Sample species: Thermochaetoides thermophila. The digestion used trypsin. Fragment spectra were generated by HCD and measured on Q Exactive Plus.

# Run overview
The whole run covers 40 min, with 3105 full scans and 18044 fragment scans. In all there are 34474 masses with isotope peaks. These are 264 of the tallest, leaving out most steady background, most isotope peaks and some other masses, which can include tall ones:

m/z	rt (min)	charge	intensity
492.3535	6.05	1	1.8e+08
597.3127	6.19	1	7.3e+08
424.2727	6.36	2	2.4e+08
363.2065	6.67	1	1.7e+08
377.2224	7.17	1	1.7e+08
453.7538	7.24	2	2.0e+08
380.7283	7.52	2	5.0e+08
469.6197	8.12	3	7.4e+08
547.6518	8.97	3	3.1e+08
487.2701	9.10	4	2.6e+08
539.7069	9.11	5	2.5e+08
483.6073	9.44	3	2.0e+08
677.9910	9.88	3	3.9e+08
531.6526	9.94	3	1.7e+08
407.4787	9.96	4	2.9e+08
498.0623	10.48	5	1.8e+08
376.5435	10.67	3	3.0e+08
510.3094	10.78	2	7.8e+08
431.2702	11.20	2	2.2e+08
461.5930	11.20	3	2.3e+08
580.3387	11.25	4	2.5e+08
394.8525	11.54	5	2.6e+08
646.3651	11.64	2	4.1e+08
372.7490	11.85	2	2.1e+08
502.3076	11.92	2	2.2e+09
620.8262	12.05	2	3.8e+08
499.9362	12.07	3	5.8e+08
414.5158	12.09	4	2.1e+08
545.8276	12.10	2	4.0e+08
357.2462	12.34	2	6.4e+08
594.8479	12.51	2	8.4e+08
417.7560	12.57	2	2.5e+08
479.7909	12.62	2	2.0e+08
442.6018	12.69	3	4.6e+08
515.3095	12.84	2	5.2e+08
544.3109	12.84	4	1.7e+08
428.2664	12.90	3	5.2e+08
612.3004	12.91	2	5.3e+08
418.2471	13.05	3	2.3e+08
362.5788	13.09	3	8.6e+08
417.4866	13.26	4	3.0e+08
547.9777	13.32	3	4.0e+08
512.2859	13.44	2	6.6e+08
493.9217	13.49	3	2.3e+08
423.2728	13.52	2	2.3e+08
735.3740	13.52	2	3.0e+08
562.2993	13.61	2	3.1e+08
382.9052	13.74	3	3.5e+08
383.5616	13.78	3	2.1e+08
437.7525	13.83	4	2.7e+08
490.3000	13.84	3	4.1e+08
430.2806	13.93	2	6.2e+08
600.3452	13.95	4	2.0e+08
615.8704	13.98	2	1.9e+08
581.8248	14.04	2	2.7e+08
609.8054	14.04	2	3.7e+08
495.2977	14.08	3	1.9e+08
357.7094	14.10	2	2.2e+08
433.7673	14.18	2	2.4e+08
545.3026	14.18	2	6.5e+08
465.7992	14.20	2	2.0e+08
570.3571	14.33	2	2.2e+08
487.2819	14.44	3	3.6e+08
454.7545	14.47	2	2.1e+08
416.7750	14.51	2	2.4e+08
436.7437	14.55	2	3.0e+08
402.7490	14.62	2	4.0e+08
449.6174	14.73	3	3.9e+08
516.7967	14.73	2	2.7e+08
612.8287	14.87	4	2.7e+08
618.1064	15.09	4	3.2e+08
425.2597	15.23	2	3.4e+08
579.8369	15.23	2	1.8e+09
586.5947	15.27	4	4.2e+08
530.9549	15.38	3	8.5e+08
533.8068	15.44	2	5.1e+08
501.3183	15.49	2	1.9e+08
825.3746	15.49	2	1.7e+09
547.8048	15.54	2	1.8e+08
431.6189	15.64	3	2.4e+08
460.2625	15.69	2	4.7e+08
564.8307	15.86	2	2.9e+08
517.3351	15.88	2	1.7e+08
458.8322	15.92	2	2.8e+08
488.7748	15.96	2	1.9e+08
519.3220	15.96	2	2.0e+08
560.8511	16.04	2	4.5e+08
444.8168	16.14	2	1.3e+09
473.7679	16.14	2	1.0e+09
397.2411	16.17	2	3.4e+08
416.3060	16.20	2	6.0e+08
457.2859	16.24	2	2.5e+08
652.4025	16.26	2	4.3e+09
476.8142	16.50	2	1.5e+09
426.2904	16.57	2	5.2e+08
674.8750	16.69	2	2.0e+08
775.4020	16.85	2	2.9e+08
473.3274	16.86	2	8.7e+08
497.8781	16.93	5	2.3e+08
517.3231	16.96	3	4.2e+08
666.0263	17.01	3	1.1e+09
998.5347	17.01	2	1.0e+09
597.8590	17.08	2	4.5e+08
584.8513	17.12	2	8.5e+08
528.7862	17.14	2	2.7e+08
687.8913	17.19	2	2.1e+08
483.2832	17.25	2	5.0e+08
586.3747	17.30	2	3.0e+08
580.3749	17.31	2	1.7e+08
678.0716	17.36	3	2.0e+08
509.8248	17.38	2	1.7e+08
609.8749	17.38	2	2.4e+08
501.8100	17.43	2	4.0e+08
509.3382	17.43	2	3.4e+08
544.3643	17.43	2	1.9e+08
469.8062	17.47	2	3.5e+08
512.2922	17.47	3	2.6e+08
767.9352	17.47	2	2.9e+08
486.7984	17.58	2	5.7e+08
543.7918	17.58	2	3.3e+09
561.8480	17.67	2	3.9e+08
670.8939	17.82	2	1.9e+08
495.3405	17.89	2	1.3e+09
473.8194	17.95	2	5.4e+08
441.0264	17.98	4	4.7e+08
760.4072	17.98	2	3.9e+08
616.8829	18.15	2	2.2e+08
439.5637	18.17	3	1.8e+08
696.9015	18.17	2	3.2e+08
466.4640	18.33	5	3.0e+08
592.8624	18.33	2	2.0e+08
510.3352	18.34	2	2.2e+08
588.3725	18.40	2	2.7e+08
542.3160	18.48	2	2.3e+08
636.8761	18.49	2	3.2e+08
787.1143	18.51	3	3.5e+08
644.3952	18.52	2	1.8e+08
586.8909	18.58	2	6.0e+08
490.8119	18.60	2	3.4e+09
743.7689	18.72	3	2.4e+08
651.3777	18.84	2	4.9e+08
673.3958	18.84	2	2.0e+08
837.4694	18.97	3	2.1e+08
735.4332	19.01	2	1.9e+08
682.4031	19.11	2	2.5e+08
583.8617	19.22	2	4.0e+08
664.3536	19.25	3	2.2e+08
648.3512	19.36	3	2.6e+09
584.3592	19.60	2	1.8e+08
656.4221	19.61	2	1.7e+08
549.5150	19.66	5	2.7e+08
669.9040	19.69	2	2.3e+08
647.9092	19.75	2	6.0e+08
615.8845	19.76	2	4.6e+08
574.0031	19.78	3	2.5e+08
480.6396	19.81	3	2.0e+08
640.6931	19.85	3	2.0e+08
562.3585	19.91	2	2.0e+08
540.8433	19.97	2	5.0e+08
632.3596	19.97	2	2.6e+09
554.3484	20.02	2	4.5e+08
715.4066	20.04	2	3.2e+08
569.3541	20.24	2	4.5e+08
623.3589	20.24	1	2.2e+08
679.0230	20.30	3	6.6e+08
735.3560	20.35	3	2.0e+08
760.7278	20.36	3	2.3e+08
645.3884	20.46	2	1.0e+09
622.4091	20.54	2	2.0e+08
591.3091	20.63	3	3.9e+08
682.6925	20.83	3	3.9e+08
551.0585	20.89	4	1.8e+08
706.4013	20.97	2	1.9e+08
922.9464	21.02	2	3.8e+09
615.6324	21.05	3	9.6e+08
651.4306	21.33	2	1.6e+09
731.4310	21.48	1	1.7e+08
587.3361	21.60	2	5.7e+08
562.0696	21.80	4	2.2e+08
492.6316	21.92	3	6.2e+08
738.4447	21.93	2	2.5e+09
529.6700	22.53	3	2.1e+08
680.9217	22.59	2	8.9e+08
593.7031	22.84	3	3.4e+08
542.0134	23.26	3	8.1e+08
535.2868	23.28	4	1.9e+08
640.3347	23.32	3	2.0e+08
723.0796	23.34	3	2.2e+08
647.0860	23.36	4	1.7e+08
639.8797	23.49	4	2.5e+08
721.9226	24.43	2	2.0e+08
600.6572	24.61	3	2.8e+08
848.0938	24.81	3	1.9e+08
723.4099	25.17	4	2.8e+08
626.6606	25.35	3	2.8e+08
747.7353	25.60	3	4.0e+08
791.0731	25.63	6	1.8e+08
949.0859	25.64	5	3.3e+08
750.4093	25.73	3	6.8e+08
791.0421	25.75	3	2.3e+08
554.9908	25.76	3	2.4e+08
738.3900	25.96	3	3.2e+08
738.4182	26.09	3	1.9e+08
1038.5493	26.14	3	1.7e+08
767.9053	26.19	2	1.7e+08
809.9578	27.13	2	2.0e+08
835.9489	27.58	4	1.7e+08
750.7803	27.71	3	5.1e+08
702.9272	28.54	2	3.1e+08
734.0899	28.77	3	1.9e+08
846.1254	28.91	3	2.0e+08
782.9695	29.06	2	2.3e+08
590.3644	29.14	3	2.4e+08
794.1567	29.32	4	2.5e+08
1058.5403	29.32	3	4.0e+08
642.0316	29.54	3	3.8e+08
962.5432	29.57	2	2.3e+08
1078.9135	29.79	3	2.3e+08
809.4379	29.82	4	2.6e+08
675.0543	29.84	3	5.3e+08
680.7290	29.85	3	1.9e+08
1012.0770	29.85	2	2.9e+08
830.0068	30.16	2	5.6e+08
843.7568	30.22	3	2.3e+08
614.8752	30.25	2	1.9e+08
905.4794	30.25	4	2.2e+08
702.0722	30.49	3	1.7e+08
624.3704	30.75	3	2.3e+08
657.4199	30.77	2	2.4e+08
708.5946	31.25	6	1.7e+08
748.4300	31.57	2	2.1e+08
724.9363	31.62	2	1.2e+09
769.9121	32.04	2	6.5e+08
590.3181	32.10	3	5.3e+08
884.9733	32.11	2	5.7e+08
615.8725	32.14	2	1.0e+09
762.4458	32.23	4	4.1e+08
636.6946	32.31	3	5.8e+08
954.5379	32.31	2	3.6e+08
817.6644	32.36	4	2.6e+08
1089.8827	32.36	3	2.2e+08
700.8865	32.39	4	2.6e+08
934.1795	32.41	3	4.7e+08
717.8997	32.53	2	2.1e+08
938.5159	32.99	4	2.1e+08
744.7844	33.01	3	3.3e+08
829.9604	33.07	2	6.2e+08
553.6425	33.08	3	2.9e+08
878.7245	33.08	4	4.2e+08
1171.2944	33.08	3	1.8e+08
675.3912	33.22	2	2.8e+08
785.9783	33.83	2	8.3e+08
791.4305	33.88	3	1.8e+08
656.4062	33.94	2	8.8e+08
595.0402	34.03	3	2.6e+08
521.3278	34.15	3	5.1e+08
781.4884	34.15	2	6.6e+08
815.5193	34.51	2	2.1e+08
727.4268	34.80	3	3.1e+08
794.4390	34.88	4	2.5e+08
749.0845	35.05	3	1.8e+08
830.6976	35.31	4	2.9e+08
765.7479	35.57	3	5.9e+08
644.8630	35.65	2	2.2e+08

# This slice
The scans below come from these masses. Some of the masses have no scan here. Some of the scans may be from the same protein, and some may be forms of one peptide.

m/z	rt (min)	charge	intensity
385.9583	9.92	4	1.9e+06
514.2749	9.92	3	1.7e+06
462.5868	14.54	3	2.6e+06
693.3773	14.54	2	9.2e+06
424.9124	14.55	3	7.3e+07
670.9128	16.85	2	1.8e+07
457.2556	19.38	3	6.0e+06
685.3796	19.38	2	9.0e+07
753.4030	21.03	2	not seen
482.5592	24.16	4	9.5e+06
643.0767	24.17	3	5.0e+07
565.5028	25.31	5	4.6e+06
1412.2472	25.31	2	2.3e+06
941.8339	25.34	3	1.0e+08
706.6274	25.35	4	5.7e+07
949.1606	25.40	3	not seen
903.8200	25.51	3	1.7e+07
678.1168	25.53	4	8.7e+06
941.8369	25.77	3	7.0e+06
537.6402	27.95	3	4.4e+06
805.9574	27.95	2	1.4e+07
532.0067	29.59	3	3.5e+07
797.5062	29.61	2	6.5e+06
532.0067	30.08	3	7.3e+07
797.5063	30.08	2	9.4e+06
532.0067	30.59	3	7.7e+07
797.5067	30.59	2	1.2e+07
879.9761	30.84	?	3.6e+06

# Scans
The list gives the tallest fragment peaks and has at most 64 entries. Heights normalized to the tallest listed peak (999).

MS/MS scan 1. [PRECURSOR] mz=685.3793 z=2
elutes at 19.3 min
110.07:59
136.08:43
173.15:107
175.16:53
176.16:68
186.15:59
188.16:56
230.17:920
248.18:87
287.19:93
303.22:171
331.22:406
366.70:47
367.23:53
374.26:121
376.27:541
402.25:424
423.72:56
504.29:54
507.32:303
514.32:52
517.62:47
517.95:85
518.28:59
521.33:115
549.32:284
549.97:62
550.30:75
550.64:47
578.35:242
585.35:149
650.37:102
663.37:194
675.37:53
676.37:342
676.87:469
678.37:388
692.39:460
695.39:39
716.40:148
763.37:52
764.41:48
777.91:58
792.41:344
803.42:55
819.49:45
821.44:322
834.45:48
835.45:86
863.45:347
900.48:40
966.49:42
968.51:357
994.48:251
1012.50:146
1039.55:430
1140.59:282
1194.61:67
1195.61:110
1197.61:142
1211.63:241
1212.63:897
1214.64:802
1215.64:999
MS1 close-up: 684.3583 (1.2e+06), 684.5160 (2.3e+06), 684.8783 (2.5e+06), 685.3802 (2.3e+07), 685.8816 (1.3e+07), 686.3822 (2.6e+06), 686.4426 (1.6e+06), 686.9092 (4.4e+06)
Peak annotations:
m/z 230.17: tag ion
m/z 303.22: a1
m/z 331.22: b1
m/z 374.26: a2
m/z 376.27: y1
m/z 402.25: b2
m/z 507.32: y2
m/z 521.33: a3
m/z 549.32: b3
m/z 578.35: y3
m/z 650.37: a4
m/z 675.37: y4-NH3
m/z 676.37: prec-H2O^2+
m/z 676.87: prec-NH3^2+
m/z 678.37: b4
m/z 692.39: y4
m/z 764.41: a5
m/z 792.41: b5
m/z 803.42: y5-H2O
m/z 821.44: y5
m/z 835.45: a6
m/z 863.45: b6
m/z 966.49: a7
m/z 968.51: y6
m/z 994.48: b7
m/z 1039.55: y7
Top hit: [+229.1629]-TAFENAMK[+229.1629] - near certain
Protein: dihydroxy-acid dehydratase (CTHT_0068400, G0SH22, Chaetomium thermophilum)

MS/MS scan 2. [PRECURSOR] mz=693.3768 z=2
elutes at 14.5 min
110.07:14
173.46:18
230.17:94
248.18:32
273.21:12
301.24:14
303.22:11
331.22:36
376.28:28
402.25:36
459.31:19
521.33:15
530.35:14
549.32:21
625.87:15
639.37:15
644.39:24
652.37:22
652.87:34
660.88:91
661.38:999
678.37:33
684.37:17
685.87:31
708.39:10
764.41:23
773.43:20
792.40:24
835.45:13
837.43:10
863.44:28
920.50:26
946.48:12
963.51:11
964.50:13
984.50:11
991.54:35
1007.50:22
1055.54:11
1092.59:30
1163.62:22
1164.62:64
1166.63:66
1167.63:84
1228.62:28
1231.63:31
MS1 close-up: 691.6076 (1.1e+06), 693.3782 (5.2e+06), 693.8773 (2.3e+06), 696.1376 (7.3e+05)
Relative to scan 1, the neutral mass is about 16.00 Da heavier. The peaks in common include scan 1's b1, b2, b3, b4, b5, b6 and y1. Shifted by that mass: that scan's y4 to 708.39, y5 to 837.43, y6 to 984.50, y7 to 1055.54.
Peak annotations:
m/z 230.17: tag ion
m/z 303.22: a1
m/z 331.22: b1
m/z 376.28: y1
m/z 402.25: b2
m/z 459.31: y2-CH4SO
m/z 521.33: a3
m/z 530.35: y3-CH4SO
m/z 549.32: b3
m/z 644.39: y4-CH4SO
m/z 661.38: prec-CH4SO^2+
m/z 678.37: b4
m/z 684.37: prec-H2O^2+
m/z 708.39: y4
m/z 764.41: a5
m/z 773.43: y5-CH4SO
m/z 792.40: b5
m/z 835.45: a6
m/z 837.43: y5
m/z 863.44: b6
m/z 920.50: y6-CH4SO
m/z 946.48: b7-CH4SO
m/z 984.50: y6
m/z 991.54: y7-CH4SO
m/z 1055.54: y7
Top hit: [+229.1629]-TAFENAM[+15.9949]K[+229.1629] - very likely
Protein: dihydroxy-acid dehydratase (CTHT_0068400, G0SH22, Chaetomium thermophilum)

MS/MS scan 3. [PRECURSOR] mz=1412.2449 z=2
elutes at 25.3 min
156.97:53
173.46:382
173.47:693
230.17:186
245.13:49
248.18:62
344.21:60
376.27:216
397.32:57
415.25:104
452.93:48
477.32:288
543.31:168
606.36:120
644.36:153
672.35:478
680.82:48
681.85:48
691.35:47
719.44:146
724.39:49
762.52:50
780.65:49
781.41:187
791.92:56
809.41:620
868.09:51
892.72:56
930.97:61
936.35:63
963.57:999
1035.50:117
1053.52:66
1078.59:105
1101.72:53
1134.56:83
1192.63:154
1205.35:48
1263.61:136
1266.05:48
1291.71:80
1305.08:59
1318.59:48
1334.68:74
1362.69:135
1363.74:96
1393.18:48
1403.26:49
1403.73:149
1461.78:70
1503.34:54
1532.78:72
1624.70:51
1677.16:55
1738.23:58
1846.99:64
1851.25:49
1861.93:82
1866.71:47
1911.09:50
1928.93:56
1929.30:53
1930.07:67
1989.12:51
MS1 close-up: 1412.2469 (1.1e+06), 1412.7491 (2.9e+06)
Peak annotations:
m/z 230.17: tag ion
m/z 245.13: int(PF)
m/z 344.21: b1
m/z 376.27: y1
m/z 415.25: b2
m/z 477.32: y2
m/z 543.31: b3
m/z 606.36: y3
m/z 644.36: a4
m/z 672.35: b4
m/z 681.85: b10^2+
m/z 719.44: y4
m/z 781.41: a5
m/z 809.41: b5
m/z 930.97: b15^2+
m/z 963.57: y6
m/z 1035.50: b7
m/z 1078.59: y7
m/z 1134.56: b8
m/z 1192.63: y8
m/z 1263.61: b9
m/z 1291.71: y9
m/z 1334.68: a10
m/z 1362.69: b10
m/z 1403.73: prec-NH3^2+
m/z 1532.78: b12
Top hit: [+229.1629]-NAQEHPEVEVVAVNDPFIETK[+229.1629] - near certain
Protein: Glyceraldehyde-3-phosphate dehydrogenase (CTHT_0004880, G0RXZ8, Chaetomium thermophilum)

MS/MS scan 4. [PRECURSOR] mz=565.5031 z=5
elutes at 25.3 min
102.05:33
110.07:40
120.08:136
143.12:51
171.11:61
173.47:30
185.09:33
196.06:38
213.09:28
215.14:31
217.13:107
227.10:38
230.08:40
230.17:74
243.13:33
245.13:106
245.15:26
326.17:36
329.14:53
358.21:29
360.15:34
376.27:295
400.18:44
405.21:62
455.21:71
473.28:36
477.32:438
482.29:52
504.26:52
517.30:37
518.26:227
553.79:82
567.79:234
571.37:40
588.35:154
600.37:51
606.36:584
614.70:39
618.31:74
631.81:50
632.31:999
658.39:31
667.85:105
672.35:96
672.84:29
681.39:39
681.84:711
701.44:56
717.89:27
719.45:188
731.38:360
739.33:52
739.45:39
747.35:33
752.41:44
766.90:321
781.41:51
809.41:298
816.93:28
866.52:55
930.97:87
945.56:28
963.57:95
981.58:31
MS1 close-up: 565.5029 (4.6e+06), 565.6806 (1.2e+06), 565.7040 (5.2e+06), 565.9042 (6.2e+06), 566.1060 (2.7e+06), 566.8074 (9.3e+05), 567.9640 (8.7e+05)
Same neutral mass as scan 3, at another charge and at about the same time. Shared peaks include scan 3's b5, b10^2+, b15^2+, y1, y2, y3, y4 and y6.
Peak annotations:
m/z 102.05: imm. E
m/z 110.07: imm. H
m/z 120.08: imm. F
m/z 143.12: int(VA-CO)
m/z 171.11: int(VA)
m/z 185.09: int(DP-CO)
m/z 213.09: int(DP)
m/z 215.14: int(IE-CO)
m/z 217.13: int(PF-CO)
m/z 227.10: int(PE)
m/z 230.08: int(ND)
m/z 230.17: tag ion
m/z 243.13: int(IE)
m/z 245.13: int(PF)
m/z 326.17: int(PEV)
m/z 329.14: int(AQE)
m/z 358.21: int(PFI)
m/z 360.15: int(DPF)
m/z 376.27: y1
m/z 400.18: int(AVND)
m/z 405.21: b5^2+
m/z 455.21: int(PEVE)
m/z 473.28: y6-H2O^2+
m/z 477.32: y2
m/z 482.29: y6^2+
m/z 518.26: b7^2+
m/z 567.79: b8^2+
m/z 588.35: y3-H2O
m/z 606.36: y3
m/z 632.31: b9^2+
m/z 672.35: b4
m/z 672.84: b10-H2O^2+
m/z 681.84: b10^2+
m/z 701.44: y4-H2O
m/z 719.45: y4
m/z 731.38: b11^2+
m/z 766.90: b12^2+
m/z 781.41: a5
m/z 809.41: b5
m/z 866.52: y5
m/z 930.97: b15^2+
m/z 945.56: y6-H2O
m/z 963.57: y6
Top hit: [+229.1629]-NAQEHPEVEVVAVNDPFIETK[+229.1629] - near certain
Protein: Glyceraldehyde-3-phosphate dehydrogenase (CTHT_0004880, G0RXZ8, Chaetomium thermophilum)

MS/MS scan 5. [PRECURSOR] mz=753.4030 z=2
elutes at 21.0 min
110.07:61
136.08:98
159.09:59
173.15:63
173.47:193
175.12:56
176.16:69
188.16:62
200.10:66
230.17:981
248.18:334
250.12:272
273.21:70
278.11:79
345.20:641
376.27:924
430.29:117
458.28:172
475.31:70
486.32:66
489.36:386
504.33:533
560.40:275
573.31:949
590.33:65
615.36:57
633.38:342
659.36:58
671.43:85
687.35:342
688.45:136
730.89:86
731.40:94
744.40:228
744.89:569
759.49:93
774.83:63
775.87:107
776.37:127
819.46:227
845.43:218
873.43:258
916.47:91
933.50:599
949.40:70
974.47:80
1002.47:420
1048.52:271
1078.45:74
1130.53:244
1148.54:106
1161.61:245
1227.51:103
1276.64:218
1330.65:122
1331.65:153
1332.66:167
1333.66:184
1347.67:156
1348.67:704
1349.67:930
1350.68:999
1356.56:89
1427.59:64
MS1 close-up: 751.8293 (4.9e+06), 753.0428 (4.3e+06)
Peak annotations:
m/z 159.09: imm. W
m/z 230.17: tag ion
m/z 345.20: b1
m/z 376.27: y1
m/z 430.29: a2
m/z 458.28: b2
m/z 486.32: y2-H2O
m/z 504.33: y2
m/z 573.31: b3
m/z 615.36: y3-H2O
m/z 633.38: y3
m/z 659.36: a4
m/z 687.35: b4
m/z 744.40: prec-H2O^2+
m/z 744.89: prec-NH3^2+
m/z 819.46: y4
m/z 845.43: a5
m/z 873.43: b5
m/z 916.47: y5-NH3
m/z 933.50: y5
m/z 974.47: a6
m/z 1002.47: b6
m/z 1048.52: y6
m/z 1130.53: b7
m/z 1161.61: y7
Top hit: [+229.1629]-DLDNWEQK[+229.1629] - near certain
Protein: Cytochrome c oxidase assembly protein COX16, mitochondrial (CTHT_0014460, G0S1Q7, Chaetomium thermophilum)

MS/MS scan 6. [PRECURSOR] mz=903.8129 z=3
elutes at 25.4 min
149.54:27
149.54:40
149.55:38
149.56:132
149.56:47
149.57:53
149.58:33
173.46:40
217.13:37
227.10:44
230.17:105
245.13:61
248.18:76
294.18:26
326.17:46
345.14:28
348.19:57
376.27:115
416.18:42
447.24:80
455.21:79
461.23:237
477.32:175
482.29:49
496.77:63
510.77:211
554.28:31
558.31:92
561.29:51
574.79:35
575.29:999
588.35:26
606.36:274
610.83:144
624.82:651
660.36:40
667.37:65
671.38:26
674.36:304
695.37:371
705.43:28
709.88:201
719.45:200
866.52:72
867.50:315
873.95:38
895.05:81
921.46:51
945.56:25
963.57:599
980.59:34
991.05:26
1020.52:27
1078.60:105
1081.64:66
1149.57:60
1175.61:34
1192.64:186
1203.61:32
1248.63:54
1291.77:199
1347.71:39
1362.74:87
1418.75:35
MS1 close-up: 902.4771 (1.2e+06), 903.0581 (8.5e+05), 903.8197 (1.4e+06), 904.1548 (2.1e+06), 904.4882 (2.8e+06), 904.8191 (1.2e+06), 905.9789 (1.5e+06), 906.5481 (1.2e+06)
Compared with scan 3, this peptide measures about 114.06 Da lighter. Recurring here: scan 3's y1, y2, y3, y4, y6, y7 and y8. Moved by the same mass: scan 3's b5 to 695.37 (b4 here), b7 to 921.46 (b6 here), b8 to 1020.52 (b7 here), b9 to 1149.57 (b8 here), b10 to 1248.63 (b9 here).
Peak annotations:
m/z 217.13: int(PF-CO)
m/z 227.10: int(PE)
m/z 230.17: tag ion
m/z 245.13: int(PF)
m/z 326.17: int(PEV)
m/z 348.19: b4^2+
m/z 376.27: y1
m/z 455.21: int(PEVE)
m/z 461.23: b6^2+
m/z 477.32: y2
m/z 482.29: y6^2+
m/z 510.77: b7^2+
m/z 554.28: int(PEVEV)
m/z 558.31: b3
m/z 575.29: b8^2+
m/z 588.35: y3-H2O
m/z 606.36: y3
m/z 624.82: b9^2+
m/z 667.37: a4
m/z 674.36: b10^2+
m/z 695.37: b4
m/z 709.88: b11^2+
m/z 719.45: y4
m/z 866.52: y5
m/z 873.95: b14^2+
m/z 921.46: b6
m/z 945.56: y6-H2O
m/z 963.57: y6
m/z 1020.52: b7
m/z 1078.60: y7
m/z 1149.57: b8
m/z 1175.61: y8-NH3
m/z 1192.64: y8
m/z 1248.63: b9
m/z 1347.71: b10
m/z 1362.74: y10
m/z 1418.75: b11
Top hit: [+229.1629]-AQEHPEVEVVAVNDPFIETK[+229.1629] - very likely
Protein: Glyceraldehyde-3-phosphate dehydrogenase (CTHT_0004880, G0RXZ8, Chaetomium thermophilum)

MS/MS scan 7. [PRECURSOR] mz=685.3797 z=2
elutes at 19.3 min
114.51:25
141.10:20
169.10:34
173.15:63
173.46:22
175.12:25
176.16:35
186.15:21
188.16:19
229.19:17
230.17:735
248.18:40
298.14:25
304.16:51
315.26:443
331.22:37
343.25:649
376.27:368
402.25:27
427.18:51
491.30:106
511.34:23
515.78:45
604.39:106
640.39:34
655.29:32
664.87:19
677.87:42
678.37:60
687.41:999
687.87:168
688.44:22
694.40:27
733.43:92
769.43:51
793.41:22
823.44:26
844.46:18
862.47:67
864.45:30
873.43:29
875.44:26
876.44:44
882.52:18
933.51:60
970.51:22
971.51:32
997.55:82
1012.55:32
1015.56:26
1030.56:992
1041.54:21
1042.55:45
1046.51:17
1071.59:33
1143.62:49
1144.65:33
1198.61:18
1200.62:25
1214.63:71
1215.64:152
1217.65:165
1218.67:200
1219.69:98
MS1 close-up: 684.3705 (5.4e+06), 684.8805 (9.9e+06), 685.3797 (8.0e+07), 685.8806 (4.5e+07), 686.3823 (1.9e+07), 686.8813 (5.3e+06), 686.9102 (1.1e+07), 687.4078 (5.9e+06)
The same precursor as scan 1 and at about the same time. Shared peaks include scan 1's b1, b2, b4 and y1.
Peak annotations:
m/z 230.17: tag ion
m/z 331.22: b1
m/z 376.27: y1
m/z 402.25: b2
m/z 678.37: b4
Top hit: [+229.1629]-TAFENAMK[+229.1629] - very likely
Protein: dihydroxy-acid dehydratase (CTHT_0068400, G0SH22, Chaetomium thermophilum)

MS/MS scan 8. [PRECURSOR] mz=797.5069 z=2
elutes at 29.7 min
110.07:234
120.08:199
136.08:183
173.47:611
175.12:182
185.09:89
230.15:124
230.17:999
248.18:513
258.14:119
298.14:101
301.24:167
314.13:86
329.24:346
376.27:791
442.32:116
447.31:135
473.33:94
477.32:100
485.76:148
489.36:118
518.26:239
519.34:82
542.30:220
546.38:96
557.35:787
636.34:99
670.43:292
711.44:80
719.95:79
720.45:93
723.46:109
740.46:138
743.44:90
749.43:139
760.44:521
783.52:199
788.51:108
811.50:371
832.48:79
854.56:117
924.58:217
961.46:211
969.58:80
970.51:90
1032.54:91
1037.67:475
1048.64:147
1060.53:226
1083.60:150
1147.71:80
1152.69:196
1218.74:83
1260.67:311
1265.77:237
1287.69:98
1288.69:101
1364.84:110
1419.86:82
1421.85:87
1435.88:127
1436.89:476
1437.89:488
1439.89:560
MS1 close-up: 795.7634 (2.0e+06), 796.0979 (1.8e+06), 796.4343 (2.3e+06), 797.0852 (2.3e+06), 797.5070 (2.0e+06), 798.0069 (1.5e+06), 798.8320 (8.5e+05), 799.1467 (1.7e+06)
Peak annotations:
m/z 110.07: imm. H
m/z 230.17: tag ion
m/z 301.24: a1
m/z 329.24: b1
m/z 376.27: y1
m/z 442.32: b2
m/z 447.31: y2
m/z 519.34: y7^2+
m/z 546.38: y3
m/z 557.35: b3
m/z 670.43: b4
m/z 740.46: y4
m/z 783.52: b5
m/z 788.51: prec-H2O^2+
m/z 811.50: y5
m/z 854.56: b6
m/z 924.58: y6
m/z 1037.67: y7
m/z 1048.64: b7
m/z 1147.71: b8
m/z 1152.69: y8
m/z 1218.74: b9
m/z 1265.77: y9
Top hit: [+229.1629]-VLDLIAH[+57.0215]VAK[+229.1629] - very likely
Protein: Glyceraldehyde-3-phosphate dehydrogenase (CTHT_0004880, G0RXZ8, Chaetomium thermophilum)

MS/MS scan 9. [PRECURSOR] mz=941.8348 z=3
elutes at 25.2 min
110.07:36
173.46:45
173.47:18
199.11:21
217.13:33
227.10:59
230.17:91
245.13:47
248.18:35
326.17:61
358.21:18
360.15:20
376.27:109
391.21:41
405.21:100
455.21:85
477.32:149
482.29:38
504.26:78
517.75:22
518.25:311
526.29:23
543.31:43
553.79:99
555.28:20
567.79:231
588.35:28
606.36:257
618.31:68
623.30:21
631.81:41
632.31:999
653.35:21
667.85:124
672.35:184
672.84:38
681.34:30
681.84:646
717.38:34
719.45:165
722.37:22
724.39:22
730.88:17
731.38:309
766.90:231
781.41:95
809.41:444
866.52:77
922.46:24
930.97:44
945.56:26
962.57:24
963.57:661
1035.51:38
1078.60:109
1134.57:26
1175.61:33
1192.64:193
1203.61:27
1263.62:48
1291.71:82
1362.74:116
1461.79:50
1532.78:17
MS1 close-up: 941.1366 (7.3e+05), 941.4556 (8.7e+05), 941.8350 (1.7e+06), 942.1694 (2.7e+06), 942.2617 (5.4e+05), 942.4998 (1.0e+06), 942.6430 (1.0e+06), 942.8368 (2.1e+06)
The same neutral mass as scan 4, in a different charge state and at about the same time. The peaks in common include that scan's b15^2+, y1, y2, y3, y4, y5, y6 and y6^2+.
Peak annotations:
m/z 110.07: imm. H
m/z 199.11: int(PE-CO)
m/z 217.13: int(PF-CO)
m/z 227.10: int(PE)
m/z 230.17: tag ion
m/z 245.13: int(PF)
m/z 326.17: int(PEV)
m/z 358.21: int(PFI)
m/z 360.15: int(DPF)
m/z 376.27: y1
m/z 405.21: b5^2+
m/z 455.21: int(PEVE)
m/z 477.32: y2
m/z 482.29: y6^2+
m/z 518.25: b7^2+
m/z 543.31: b3
m/z 567.79: b8^2+
m/z 588.35: y3-H2O
m/z 606.36: y3
m/z 623.30: b9-H2O^2+
m/z 632.31: b9^2+
m/z 653.35: int(PEVEVV)
m/z 672.35: b4
m/z 672.84: b10-H2O^2+
m/z 681.84: b10^2+
m/z 719.45: y4
m/z 722.37: b11-H2O^2+
m/z 731.38: b11^2+
m/z 766.90: b12^2+
m/z 781.41: a5
m/z 809.41: b5
m/z 866.52: y5
m/z 922.46: b15-NH3^2+
m/z 930.97: b15^2+
m/z 945.56: y6-H2O
m/z 963.57: y6
m/z 1035.51: b7
m/z 1078.60: y7
m/z 1134.57: b8
m/z 1175.61: y8-NH3
m/z 1192.64: y8
m/z 1263.62: b9
m/z 1291.71: y9
m/z 1362.74: y10
m/z 1532.78: b12
Top hit: [+229.1629]-NAQEHPEVEVVAVNDPFIETK[+229.1629] - near certain
Protein: Glyceraldehyde-3-phosphate dehydrogenase (CTHT_0004880, G0RXZ8, Chaetomium thermophilum)

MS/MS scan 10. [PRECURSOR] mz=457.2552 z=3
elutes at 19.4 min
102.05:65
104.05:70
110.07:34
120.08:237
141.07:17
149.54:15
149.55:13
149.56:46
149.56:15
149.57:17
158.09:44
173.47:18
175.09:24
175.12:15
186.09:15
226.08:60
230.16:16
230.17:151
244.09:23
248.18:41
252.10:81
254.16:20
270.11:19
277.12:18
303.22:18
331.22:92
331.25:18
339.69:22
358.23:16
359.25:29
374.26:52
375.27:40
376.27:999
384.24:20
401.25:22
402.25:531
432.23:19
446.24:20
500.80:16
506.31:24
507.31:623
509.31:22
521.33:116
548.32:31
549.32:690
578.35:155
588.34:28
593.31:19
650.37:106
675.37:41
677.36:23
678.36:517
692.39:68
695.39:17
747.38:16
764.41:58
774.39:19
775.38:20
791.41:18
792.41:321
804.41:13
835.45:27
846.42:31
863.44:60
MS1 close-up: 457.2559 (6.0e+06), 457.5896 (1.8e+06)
Same neutral mass as scan 1, at another charge and at about the same time. The peaks in common include that scan's b3, b4, b5, b6, y1, y2, y3 and y4.
Peak annotations:
m/z 102.05: imm. E
m/z 104.05: imm. M
m/z 120.08: imm. F
m/z 158.09: int(NA-CO)
m/z 186.09: int(NA)
m/z 226.08: int(EN-H2O)
m/z 230.17: tag ion
m/z 244.09: int(EN)
m/z 254.16: y2^2+
m/z 277.12: int(FE)
m/z 303.22: a1
m/z 331.22: b1
m/z 359.25: y1-NH3
m/z 374.26: a2
m/z 376.27: y1
m/z 384.24: b2-H2O
m/z 402.25: b2
m/z 507.31: y2
m/z 521.33: a3
m/z 549.32: b3
m/z 578.35: y3
m/z 650.37: a4
m/z 675.37: y4-NH3
m/z 678.36: b4
m/z 692.39: y4
m/z 764.41: a5
m/z 774.39: b5-H2O
m/z 775.38: b5-NH3
m/z 792.41: b5
m/z 804.41: y5-NH3
m/z 835.45: a6
m/z 846.42: b6-NH3
m/z 863.44: b6
Top hit: [+229.1629]-TAFENAMK[+229.1629] - near certain
Protein: dihydroxy-acid dehydratase (CTHT_0068400, G0SH22, Chaetomium thermophilum)

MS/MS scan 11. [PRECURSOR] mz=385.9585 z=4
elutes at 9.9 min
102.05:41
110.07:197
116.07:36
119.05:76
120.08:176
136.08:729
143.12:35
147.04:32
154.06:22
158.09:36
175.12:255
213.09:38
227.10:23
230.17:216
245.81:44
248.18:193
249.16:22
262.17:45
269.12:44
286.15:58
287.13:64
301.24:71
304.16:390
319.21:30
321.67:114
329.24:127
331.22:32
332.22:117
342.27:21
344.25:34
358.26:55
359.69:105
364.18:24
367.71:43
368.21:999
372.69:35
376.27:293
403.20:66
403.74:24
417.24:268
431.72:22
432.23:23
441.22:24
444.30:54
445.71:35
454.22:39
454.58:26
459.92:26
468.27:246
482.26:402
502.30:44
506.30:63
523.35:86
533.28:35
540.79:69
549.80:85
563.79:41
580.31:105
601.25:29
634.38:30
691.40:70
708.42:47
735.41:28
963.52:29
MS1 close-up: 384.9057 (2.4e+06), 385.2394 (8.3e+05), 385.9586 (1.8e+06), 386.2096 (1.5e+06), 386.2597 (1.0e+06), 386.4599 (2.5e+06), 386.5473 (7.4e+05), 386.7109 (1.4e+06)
Peak annotations:
m/z 110.07: imm. H
m/z 120.08: imm. F
m/z 136.08: imm. Y
m/z 230.17: tag ion
m/z 358.26: y1-H2O
m/z 376.27: y1
m/z 445.71: b6^2+
m/z 523.35: y2
m/z 634.38: y3-NH3
m/z 691.40: y4-NH3
m/z 708.42: y4
Top hit: [+229.1629]-YDSTHGQFK[+229.1629] - near certain
Protein: Glyceraldehyde-3-phosphate dehydrogenase (CTHT_0004880, G0RXZ8, Chaetomium thermophilum)

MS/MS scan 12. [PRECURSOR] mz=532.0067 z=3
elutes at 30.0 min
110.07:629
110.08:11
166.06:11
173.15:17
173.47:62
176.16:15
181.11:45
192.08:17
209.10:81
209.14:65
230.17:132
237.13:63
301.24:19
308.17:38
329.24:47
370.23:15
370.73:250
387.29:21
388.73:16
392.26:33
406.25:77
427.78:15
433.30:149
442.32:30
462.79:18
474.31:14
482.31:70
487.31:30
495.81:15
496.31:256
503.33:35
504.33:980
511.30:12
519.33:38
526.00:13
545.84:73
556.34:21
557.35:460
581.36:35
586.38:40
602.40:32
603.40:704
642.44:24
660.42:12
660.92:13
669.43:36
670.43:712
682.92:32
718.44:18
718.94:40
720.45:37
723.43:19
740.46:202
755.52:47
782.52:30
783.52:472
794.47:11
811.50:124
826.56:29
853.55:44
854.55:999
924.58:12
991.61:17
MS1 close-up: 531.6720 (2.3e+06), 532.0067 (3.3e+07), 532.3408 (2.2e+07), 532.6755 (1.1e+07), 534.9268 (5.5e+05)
The same neutral mass and time as scan 8, whose b3, b4, b5, b6, y4, y5, y6 and y7^2+ recur. So this is probably the same peptide, although on its own this scan gives no match.
Peak annotations: no assignments
Top hit: no peptide assigned

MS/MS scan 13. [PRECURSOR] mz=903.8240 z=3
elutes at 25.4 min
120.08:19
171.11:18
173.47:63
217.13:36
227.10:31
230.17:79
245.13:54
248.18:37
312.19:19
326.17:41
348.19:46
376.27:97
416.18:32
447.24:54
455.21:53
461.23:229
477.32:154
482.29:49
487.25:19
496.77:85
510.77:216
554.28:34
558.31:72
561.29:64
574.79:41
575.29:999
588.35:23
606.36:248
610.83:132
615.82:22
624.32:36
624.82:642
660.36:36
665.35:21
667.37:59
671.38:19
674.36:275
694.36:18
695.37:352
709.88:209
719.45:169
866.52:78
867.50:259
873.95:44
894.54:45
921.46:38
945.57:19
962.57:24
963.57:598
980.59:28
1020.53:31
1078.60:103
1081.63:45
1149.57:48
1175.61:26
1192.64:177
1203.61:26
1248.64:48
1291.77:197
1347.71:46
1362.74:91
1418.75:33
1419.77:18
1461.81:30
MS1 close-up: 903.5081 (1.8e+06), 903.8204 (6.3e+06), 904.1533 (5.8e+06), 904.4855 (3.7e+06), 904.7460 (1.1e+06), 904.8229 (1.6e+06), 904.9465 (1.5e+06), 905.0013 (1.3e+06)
The same precursor as scan 6 and at about the same time. The peaks in common include scan 6's y3, y4, y5, y6, y6^2+, y7, y8 and y10.
Peak annotations:
m/z 120.08: imm. F
m/z 171.11: int(VA)
m/z 217.13: int(PF-CO)
m/z 227.10: int(PE)
m/z 230.17: tag ion
m/z 245.13: int(PF)
m/z 326.17: int(PEV)
m/z 348.19: b4^2+
m/z 376.27: y1
m/z 455.21: int(PEVE)
m/z 461.23: b6^2+
m/z 477.32: y2
m/z 482.29: y6^2+
m/z 487.25: int(PFIE)
m/z 510.77: b7^2+
m/z 554.28: int(PEVEV)
m/z 558.31: b3
m/z 575.29: b8^2+
m/z 588.35: y3-H2O
m/z 606.36: y3
m/z 615.82: b9-H2O^2+
m/z 624.82: b9^2+
m/z 665.35: b10-H2O^2+
m/z 667.37: a4
m/z 674.36: b10^2+
m/z 695.37: b4
m/z 709.88: b11^2+
m/z 719.45: y4
m/z 866.52: y5
m/z 873.95: b14^2+
m/z 921.46: b6
m/z 945.57: y6-H2O
m/z 963.57: y6
m/z 1020.53: b7
m/z 1078.60: y7
m/z 1149.57: b8
m/z 1175.61: y8-NH3
m/z 1192.64: y8
m/z 1248.64: b9
m/z 1347.71: b10
m/z 1362.74: y10
m/z 1418.75: b11
m/z 1461.81: y11
Top hit: [+229.1629]-AQEHPEVEVVAVNDPFIETK[+229.1629] - near certain
Protein: Glyceraldehyde-3-phosphate dehydrogenase (CTHT_0004880, G0RXZ8, Chaetomium thermophilum)

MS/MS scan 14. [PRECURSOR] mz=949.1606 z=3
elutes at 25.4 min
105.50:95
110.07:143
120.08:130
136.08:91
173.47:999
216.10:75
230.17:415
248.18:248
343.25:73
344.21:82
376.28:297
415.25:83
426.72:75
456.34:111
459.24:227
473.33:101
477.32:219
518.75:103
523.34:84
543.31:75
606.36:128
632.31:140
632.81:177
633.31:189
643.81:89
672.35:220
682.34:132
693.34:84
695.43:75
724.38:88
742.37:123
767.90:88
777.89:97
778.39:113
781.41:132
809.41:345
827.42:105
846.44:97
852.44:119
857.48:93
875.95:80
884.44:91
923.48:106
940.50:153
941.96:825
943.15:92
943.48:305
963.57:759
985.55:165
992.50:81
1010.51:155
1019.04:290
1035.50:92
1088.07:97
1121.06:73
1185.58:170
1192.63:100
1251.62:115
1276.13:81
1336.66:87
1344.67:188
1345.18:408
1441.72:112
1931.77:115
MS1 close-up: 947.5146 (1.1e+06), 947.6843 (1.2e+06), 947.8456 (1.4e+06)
Relative to scan 9, the neutral mass is about 21.98 Da heavier. Shared peaks include scan 9's b4, b5, b7, y1, y2, y3, y6 and y8. Moved by the same mass, divided by the ion's charge: that scan's b11^2+ to 742.37, b12^2+ to 777.89, b15^2+ to 941.96.
Peak annotations:
m/z 110.07: imm. H
m/z 120.08: imm. F
m/z 230.17: tag ion
m/z 344.21: b1
m/z 376.28: y1
m/z 415.25: b2
m/z 477.32: y2
m/z 543.31: b3
m/z 606.36: y3
m/z 672.35: b4
m/z 742.37: b11^2+
m/z 777.89: b12^2+
m/z 778.39: b12^2+ iso1
m/z 809.41: b5
m/z 827.42: b13^2+
m/z 884.44: b14^2+
m/z 941.96: b15^2+
m/z 943.15: prec-H2O^3+
m/z 943.48: prec-NH3^3+
m/z 963.57: y6
m/z 1019.04: y16^2+
m/z 1035.50: b7
m/z 1192.63: y8
m/z 1251.62: y20^2+
Top hit: [+229.1629]-NAQEHPEVEVVAVNDPFIETK[+229.1629] plus a sodium ion in place of a proton (+21.982 Da), site not determined - very likely
Protein: Glyceraldehyde-3-phosphate dehydrogenase (CTHT_0004880, G0RXZ8, Chaetomium thermophilum)

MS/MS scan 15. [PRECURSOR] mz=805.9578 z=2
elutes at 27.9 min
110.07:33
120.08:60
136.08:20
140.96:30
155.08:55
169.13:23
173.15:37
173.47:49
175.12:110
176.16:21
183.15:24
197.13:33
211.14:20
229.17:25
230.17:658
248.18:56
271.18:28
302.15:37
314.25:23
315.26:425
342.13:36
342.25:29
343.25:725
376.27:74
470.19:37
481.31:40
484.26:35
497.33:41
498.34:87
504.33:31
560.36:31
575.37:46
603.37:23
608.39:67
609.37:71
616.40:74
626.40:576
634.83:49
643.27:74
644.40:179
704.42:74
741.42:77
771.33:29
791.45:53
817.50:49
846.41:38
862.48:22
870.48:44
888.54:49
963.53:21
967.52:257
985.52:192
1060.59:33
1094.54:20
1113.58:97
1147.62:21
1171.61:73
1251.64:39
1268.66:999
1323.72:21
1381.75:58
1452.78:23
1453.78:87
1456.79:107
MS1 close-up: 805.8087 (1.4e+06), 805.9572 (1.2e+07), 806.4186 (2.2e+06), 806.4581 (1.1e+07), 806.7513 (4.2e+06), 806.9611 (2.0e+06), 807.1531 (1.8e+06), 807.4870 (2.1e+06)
Peak annotations:
m/z 120.08: imm. F
m/z 155.08: int(PG)
m/z 175.12: y1
m/z 183.15: int(PI-CO)
m/z 211.14: int(PI)
m/z 230.17: tag ion
m/z 271.18: y2-NH3
m/z 302.15: int(PGF)
m/z 315.26: a1
m/z 342.13: int(PED)
m/z 343.25: b1
m/z 470.19: int(PEDQ)
m/z 481.31: y4-NH3
m/z 484.26: y8^2+
m/z 497.33: b3
m/z 498.34: y4
m/z 609.37: y5-NH3
m/z 616.40: a4
m/z 626.40: y5
m/z 634.83: y11^2+
m/z 643.27: int(PGFPED)
m/z 644.40: b4
m/z 741.42: y6
m/z 967.52: y8
m/z 985.52: b7
m/z 1113.58: b8
m/z 1171.61: y10
m/z 1251.64: y11-NH3
m/z 1268.66: y11
m/z 1323.72: b10
Top hit: [+229.1629]-LPGFPEDQPIIR - near certain
Protein: dihydroxy-acid dehydratase (CTHT_0068400, G0SH22, Chaetomium thermophilum)

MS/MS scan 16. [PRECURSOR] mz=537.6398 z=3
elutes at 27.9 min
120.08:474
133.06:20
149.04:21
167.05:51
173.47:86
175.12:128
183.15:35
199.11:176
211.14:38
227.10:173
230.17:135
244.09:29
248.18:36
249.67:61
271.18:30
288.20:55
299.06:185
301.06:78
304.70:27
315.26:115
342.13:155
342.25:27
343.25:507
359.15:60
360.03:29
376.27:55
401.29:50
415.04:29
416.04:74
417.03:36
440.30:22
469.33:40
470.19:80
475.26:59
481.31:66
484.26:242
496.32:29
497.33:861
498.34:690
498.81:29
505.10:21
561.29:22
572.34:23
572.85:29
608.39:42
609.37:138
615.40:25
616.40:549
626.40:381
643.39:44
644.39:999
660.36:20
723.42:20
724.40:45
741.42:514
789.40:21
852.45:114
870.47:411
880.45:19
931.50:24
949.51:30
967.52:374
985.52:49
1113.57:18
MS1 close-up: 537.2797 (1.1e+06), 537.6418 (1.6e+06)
Same neutral mass as scan 15, at another charge and at about the same time. The peaks in common include scan 15's b7, b8, y1, y4, y5, y6, y8 and y8^2+.
Peak annotations:
m/z 120.08: imm. F
m/z 175.12: y1
m/z 183.15: int(PI-CO)
m/z 199.11: int(PE-CO)
m/z 211.14: int(PI)
m/z 227.10: int(PE)
m/z 230.17: tag ion
m/z 244.09: int(DQ)
m/z 249.67: y4^2+
m/z 271.18: y2-NH3
m/z 288.20: y2
m/z 315.26: a1
m/z 342.13: int(PED)
m/z 343.25: b1
m/z 401.29: y3
m/z 440.30: b2
m/z 469.33: a3
m/z 470.19: int(PEDQ)
m/z 475.26: y8-H2O^2+
m/z 481.31: y4-NH3
m/z 484.26: y8^2+
m/z 497.33: b3
m/z 498.34: y4
m/z 609.37: y5-NH3
m/z 616.40: a4
m/z 626.40: y5
m/z 644.39: b4
m/z 723.42: y6-H2O
m/z 724.40: y6-NH3
m/z 741.42: y6
m/z 852.45: y7-H2O
m/z 870.47: y7
m/z 949.51: y8-H2O
m/z 967.52: y8
m/z 985.52: b7
m/z 1113.57: b8
Top hit: [+229.1629]-LPGFPEDQPIIR - near certain
Protein: dihydroxy-acid dehydratase (CTHT_0068400, G0SH22, Chaetomium thermophilum)

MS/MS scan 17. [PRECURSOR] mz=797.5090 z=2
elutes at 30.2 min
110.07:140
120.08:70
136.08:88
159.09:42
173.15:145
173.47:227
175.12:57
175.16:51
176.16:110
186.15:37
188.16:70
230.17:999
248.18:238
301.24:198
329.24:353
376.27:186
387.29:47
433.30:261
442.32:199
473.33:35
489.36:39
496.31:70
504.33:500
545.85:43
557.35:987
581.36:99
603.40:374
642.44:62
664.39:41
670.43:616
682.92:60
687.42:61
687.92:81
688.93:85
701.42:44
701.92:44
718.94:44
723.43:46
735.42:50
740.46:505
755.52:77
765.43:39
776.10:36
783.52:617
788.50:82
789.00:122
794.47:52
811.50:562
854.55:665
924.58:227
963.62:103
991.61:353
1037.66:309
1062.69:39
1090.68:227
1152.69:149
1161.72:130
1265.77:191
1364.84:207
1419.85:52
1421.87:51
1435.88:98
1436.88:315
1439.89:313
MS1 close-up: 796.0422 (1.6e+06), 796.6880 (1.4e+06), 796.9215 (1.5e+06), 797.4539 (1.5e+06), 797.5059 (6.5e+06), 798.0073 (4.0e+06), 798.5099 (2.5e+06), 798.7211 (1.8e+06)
The same neutral mass and time as scan 8, whose b5, b6, y4, y5, y6, y7, y8 and y9 recur. So it is probably the same peptide, though this scan can't settle it alone.
Peak annotations: no assignments
Top hit: none found

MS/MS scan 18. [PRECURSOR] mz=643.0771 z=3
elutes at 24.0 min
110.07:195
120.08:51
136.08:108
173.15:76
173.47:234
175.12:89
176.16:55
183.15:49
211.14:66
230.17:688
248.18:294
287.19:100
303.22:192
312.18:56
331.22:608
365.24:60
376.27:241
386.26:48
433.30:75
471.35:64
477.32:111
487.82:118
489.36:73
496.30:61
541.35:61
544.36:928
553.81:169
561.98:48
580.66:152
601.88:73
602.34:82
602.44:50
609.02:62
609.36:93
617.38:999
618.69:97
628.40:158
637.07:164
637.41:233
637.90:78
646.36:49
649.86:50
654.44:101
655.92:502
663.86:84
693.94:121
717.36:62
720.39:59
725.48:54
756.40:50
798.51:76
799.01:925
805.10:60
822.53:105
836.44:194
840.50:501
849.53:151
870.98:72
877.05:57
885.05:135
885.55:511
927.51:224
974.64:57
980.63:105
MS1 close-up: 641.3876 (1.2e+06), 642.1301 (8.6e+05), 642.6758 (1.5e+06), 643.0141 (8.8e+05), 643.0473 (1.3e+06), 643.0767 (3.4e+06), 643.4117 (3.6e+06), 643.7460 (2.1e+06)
Peak annotations:
m/z 183.15: int(PL-CO)
m/z 211.14: int(PL)
m/z 230.17: tag ion
m/z 303.22: a1
m/z 331.22: b1
m/z 376.27: y1
m/z 433.30: y2
m/z 471.35: int(LK[+229.1629])
m/z 487.82: y5^2+
m/z 541.35: b3
m/z 544.36: y6^2+
m/z 601.88: y7^2+
m/z 617.38: y4
m/z 637.07: prec-H2O^3+
m/z 637.41: prec-H2O^3+ iso1
m/z 654.44: b4
m/z 655.92: b8^2+
m/z 693.94: y9^2+
m/z 725.48: b5
m/z 799.01: y11^2+
m/z 840.50: b6
m/z 974.64: y5
Top hit: [+229.1629]-TPLLADLK[+229.1629]PSGK[+229.1629] - near certain
Protein: dihydroxy-acid dehydratase (CTHT_0068400, G0SH22, Chaetomium thermophilum)

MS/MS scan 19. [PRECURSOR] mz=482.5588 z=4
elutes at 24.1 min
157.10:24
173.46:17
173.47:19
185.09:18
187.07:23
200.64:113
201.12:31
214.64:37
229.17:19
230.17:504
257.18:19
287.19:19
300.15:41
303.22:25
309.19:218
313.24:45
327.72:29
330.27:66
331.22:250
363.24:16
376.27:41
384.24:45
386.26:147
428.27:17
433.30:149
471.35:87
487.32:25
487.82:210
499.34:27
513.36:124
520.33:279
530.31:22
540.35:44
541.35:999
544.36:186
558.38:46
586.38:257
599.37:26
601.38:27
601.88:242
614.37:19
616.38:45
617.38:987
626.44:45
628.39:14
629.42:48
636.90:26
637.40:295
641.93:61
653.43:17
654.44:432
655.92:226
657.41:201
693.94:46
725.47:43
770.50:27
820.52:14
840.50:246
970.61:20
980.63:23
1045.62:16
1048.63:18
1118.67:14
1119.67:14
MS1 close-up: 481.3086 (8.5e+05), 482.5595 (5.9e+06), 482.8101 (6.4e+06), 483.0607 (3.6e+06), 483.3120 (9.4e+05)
Same neutral mass as scan 18, at another charge and at about the same time. Recurring here: that scan's b8^2+, y1, y2, y4, y5^2+, y6^2+, y7^2+ and y9^2+.
Peak annotations:
m/z 157.10: int(PS-CO)
m/z 185.09: int(PS)
m/z 187.07: int(AD)
m/z 230.17: tag ion
m/z 300.15: int(LAD)
m/z 303.22: a1
m/z 309.19: y4^2+
m/z 331.22: b1
m/z 376.27: y1
m/z 428.27: b2
m/z 433.30: y2
m/z 471.35: int(LK[+229.1629])
m/z 487.82: y5^2+
m/z 513.36: a3
m/z 520.33: y3
m/z 541.35: b3
m/z 544.36: y6^2+
m/z 586.38: int(DLK[+229.1629])
m/z 599.37: y4-H2O
m/z 601.88: y7^2+
m/z 617.38: y4
m/z 626.44: a4
m/z 628.39: y8-H2O^2+
m/z 637.40: y8^2+
m/z 654.44: b4
m/z 655.92: b8^2+
m/z 657.41: int(ADLK[+229.1629])
m/z 693.94: y9^2+
m/z 725.47: b5
m/z 840.50: b6
Top hit: [+229.1629]-TPLLADLK[+229.1629]PSGK[+229.1629] - near certain
Protein: dihydroxy-acid dehydratase (CTHT_0068400, G0SH22, Chaetomium thermophilum)

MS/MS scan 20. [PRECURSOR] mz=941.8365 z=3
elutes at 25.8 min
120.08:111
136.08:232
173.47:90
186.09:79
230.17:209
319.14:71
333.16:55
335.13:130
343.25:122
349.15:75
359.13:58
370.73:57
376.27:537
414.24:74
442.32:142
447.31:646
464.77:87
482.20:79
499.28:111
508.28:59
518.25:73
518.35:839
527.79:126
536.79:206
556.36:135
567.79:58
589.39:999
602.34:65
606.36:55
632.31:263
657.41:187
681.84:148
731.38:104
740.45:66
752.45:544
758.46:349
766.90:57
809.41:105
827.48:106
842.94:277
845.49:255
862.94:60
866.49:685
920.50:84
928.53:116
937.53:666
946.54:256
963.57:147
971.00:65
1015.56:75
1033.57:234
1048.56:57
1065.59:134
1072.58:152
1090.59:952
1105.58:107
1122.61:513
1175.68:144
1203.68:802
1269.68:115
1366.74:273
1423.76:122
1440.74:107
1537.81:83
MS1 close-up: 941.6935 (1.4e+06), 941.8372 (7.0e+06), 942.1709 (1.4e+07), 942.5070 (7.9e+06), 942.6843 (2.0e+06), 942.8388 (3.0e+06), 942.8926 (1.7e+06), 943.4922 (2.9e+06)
The same precursor as scan 9. The peaks in common include scan 9's b8^2+, b9^2+, b10^2+, b11^2+, b12^2+, y1, y3 and y6.
Peak annotations:
m/z 120.08: imm. F
m/z 230.17: tag ion
m/z 376.27: y1
m/z 518.25: b7^2+
m/z 567.79: b8^2+
m/z 606.36: y3
m/z 632.31: b9^2+
m/z 681.84: b10^2+
m/z 731.38: b11^2+
m/z 766.90: b12^2+
m/z 809.41: b5
m/z 946.54: y6-NH3
m/z 963.57: y6
Top hit: [+229.1629]-NAQEHPEVEVVAVNDPFIETK[+229.1629] - very likely
Protein: Glyceraldehyde-3-phosphate dehydrogenase (CTHT_0004880, G0RXZ8, Chaetomium thermophilum)

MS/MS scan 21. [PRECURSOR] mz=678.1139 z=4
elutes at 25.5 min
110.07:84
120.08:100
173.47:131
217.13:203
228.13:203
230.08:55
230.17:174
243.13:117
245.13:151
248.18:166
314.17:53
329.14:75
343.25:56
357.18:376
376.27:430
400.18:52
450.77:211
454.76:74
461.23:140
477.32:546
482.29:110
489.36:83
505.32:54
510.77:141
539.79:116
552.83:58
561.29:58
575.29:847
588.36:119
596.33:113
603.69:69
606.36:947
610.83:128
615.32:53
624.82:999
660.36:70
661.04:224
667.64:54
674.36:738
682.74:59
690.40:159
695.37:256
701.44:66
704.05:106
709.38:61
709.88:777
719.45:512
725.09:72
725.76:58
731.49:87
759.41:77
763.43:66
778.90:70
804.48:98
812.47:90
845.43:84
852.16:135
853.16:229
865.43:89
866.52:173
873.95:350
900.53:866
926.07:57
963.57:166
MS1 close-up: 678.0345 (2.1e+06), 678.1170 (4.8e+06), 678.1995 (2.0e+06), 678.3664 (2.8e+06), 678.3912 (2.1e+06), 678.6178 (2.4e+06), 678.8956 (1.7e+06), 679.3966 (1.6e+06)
The same neutral mass as scan 6, in a different charge state and at about the same time. Shared peaks include that scan's b14^2+, y1, y2, y3, y4, y5, y6 and y6^2+.
Peak annotations:
m/z 110.07: imm. H
m/z 120.08: imm. F
m/z 217.13: int(PF-CO)
m/z 230.08: int(ND)
m/z 230.17: tag ion
m/z 243.13: int(IE)
m/z 245.13: int(PF)
m/z 329.14: int(VND)
m/z 376.27: y1
m/z 400.18: int(AVND)
m/z 461.23: b6^2+
m/z 477.32: y2
m/z 482.29: y6^2+
m/z 510.77: b7^2+
m/z 575.29: b8^2+
m/z 588.36: y3-H2O
m/z 606.36: y3
m/z 624.82: b9^2+
m/z 674.36: b10^2+
m/z 695.37: b4
m/z 701.44: y4-H2O
m/z 709.88: b11^2+
m/z 719.45: y4
m/z 759.41: b12^2+
m/z 865.43: b14-NH3^2+
m/z 866.52: y5
m/z 873.95: b14^2+
m/z 963.57: y6
Top hit: [+229.1629]-AQEHPEVEVVAVNDPFIETK[+229.1629] - near certain
Protein: Glyceraldehyde-3-phosphate dehydrogenase (CTHT_0004880, G0RXZ8, Chaetomium thermophilum)

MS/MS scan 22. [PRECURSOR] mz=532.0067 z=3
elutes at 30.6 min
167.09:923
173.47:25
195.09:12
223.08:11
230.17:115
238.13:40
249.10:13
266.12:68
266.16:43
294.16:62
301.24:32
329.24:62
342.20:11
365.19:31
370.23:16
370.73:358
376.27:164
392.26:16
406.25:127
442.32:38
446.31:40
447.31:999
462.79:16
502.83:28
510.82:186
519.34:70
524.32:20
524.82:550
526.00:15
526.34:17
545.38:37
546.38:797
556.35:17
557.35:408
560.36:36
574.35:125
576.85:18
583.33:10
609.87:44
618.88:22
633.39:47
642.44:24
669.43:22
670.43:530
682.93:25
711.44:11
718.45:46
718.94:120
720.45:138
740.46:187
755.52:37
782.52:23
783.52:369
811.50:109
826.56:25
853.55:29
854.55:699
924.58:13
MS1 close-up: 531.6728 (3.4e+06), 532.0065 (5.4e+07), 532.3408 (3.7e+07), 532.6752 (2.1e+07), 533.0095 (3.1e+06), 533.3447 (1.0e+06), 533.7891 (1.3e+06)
Same neutral mass as scan 8, in a different charge state. Recurring here: scan 8's b6, y1, y2, y3, y4, y5, y6 and y7^2+.
Peak annotations:
m/z 230.17: tag ion
m/z 238.13: int(AH[+57.0215]-CO)
m/z 266.12: int(AH[+57.0215])
m/z 266.16: int(H[+57.0215]V-CO)
m/z 294.16: int(H[+57.0215]V)
m/z 301.24: a1
m/z 329.24: b1
m/z 342.20: int(LDL)
m/z 365.19: int(AH[+57.0215]V)
m/z 370.73: y4^2+
m/z 376.27: y1
m/z 406.25: y5^2+
m/z 442.32: b2
m/z 447.31: y2
m/z 462.79: y6^2+
m/z 510.82: y7-NH3^2+
m/z 519.34: y7^2+
m/z 524.82: b7^2+
m/z 526.00: prec-H2O^3+
m/z 526.34: prec-NH3^3+
m/z 546.38: y3
m/z 557.35: b3
m/z 574.35: b8^2+
m/z 576.85: y8^2+
m/z 609.87: b9^2+
m/z 633.39: y9^2+
m/z 642.44: a4
m/z 670.43: b4
m/z 740.46: y4
m/z 755.52: a5
m/z 783.52: b5
m/z 811.50: y5
m/z 826.56: a6
m/z 854.55: b6
m/z 924.58: y6
Top hit: [+229.1629]-VLDLIAH[+57.0215]VAK[+229.1629] - very likely
Protein: Glyceraldehyde-3-phosphate dehydrogenase (CTHT_0004880, G0RXZ8, Chaetomium thermophilum)

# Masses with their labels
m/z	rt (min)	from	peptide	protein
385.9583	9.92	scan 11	[+229.1629]-YDSTHGQFK[+229.1629]	Glyceraldehyde-3-phosphate dehydrogenase (G0RXZ8)
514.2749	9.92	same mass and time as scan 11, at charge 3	[+229.1629]-YDSTHGQFK[+229.1629]	Glyceraldehyde-3-phosphate dehydrogenase (G0RXZ8)
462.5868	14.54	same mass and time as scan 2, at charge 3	[+229.1629]-TAFENAM[+15.9949]K[+229.1629]	dihydroxy-acid dehydratase (G0SH22)
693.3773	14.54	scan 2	[+229.1629]-TAFENAM[+15.9949]K[+229.1629]	dihydroxy-acid dehydratase (G0SH22)
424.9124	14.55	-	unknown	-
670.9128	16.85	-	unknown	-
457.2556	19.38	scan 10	[+229.1629]-TAFENAMK[+229.1629]	dihydroxy-acid dehydratase (G0SH22)
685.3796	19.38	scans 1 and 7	[+229.1629]-TAFENAMK[+229.1629]	dihydroxy-acid dehydratase (G0SH22)
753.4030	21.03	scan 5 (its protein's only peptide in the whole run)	[+229.1629]-DLDNWEQK[+229.1629]	Cytochrome c oxidase assembly protein COX16, mitochondrial (G0S1Q7) (rests on one peptide)
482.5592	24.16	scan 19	[+229.1629]-TPLLADLK[+229.1629]PSGK[+229.1629]	dihydroxy-acid dehydratase (G0SH22)
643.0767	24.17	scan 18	[+229.1629]-TPLLADLK[+229.1629]PSGK[+229.1629]	dihydroxy-acid dehydratase (G0SH22)
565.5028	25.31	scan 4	[+229.1629]-NAQEHPEVEVVAVNDPFIETK[+229.1629]	Glyceraldehyde-3-phosphate dehydrogenase (G0RXZ8)
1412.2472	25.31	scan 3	[+229.1629]-NAQEHPEVEVVAVNDPFIETK[+229.1629]	Glyceraldehyde-3-phosphate dehydrogenase (G0RXZ8)
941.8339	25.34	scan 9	[+229.1629]-NAQEHPEVEVVAVNDPFIETK[+229.1629]	Glyceraldehyde-3-phosphate dehydrogenase (G0RXZ8)
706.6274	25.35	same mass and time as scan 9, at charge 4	[+229.1629]-NAQEHPEVEVVAVNDPFIETK[+229.1629]	Glyceraldehyde-3-phosphate dehydrogenase (G0RXZ8)
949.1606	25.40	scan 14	[+229.1629]-NAQEHPEVEVVAVNDPFIETK[+229.1629] with a sodium ion in place of a proton (+21.982 Da) (unlocalised)	Glyceraldehyde-3-phosphate dehydrogenase (G0RXZ8)
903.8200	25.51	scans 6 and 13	[+229.1629]-AQEHPEVEVVAVNDPFIETK[+229.1629]	Glyceraldehyde-3-phosphate dehydrogenase (G0RXZ8)
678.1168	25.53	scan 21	[+229.1629]-AQEHPEVEVVAVNDPFIETK[+229.1629]	Glyceraldehyde-3-phosphate dehydrogenase (G0RXZ8)
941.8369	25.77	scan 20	[+229.1629]-NAQEHPEVEVVAVNDPFIETK[+229.1629]	Glyceraldehyde-3-phosphate dehydrogenase (G0RXZ8)
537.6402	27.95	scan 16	[+229.1629]-LPGFPEDQPIIR	dihydroxy-acid dehydratase (G0SH22)
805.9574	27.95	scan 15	[+229.1629]-LPGFPEDQPIIR	dihydroxy-acid dehydratase (G0SH22)
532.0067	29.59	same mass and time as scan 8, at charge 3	[+229.1629]-VLDLIAH[+57.0215]VAK[+229.1629]	Glyceraldehyde-3-phosphate dehydrogenase (G0RXZ8)
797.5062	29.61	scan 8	[+229.1629]-VLDLIAH[+57.0215]VAK[+229.1629]	Glyceraldehyde-3-phosphate dehydrogenase (G0RXZ8)
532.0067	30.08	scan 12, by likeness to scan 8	[+229.1629]-VLDLIAH[+57.0215]VAK[+229.1629]	Glyceraldehyde-3-phosphate dehydrogenase (G0RXZ8)
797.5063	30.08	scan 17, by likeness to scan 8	[+229.1629]-VLDLIAH[+57.0215]VAK[+229.1629]	Glyceraldehyde-3-phosphate dehydrogenase (G0RXZ8)
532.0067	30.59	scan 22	[+229.1629]-VLDLIAH[+57.0215]VAK[+229.1629]	Glyceraldehyde-3-phosphate dehydrogenase (G0RXZ8)
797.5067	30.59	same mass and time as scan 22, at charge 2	[+229.1629]-VLDLIAH[+57.0215]VAK[+229.1629]	Glyceraldehyde-3-phosphate dehydrogenase (G0RXZ8)
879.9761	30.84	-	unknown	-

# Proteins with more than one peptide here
- Scans 1, 2, 7, 10, 15, 16, 18 and 19: 3 peptides of dihydroxy-acid dehydratase (CTHT_0068400, G0SH22, Chaetomium thermophilum). These scans cover residues 296-303, 341-352 and 396-407 of its 605 residues.
- Scans 3, 4, 6, 8, 9, 11, 13, 14, 20, 21 and 22: 4 peptides of Glyceraldehyde-3-phosphate dehydrogenase (CTHT_0004880, G0RXZ8, Chaetomium thermophilum). These scans cover residues 20-40, 48-56 and 323-332 of its 338 residues.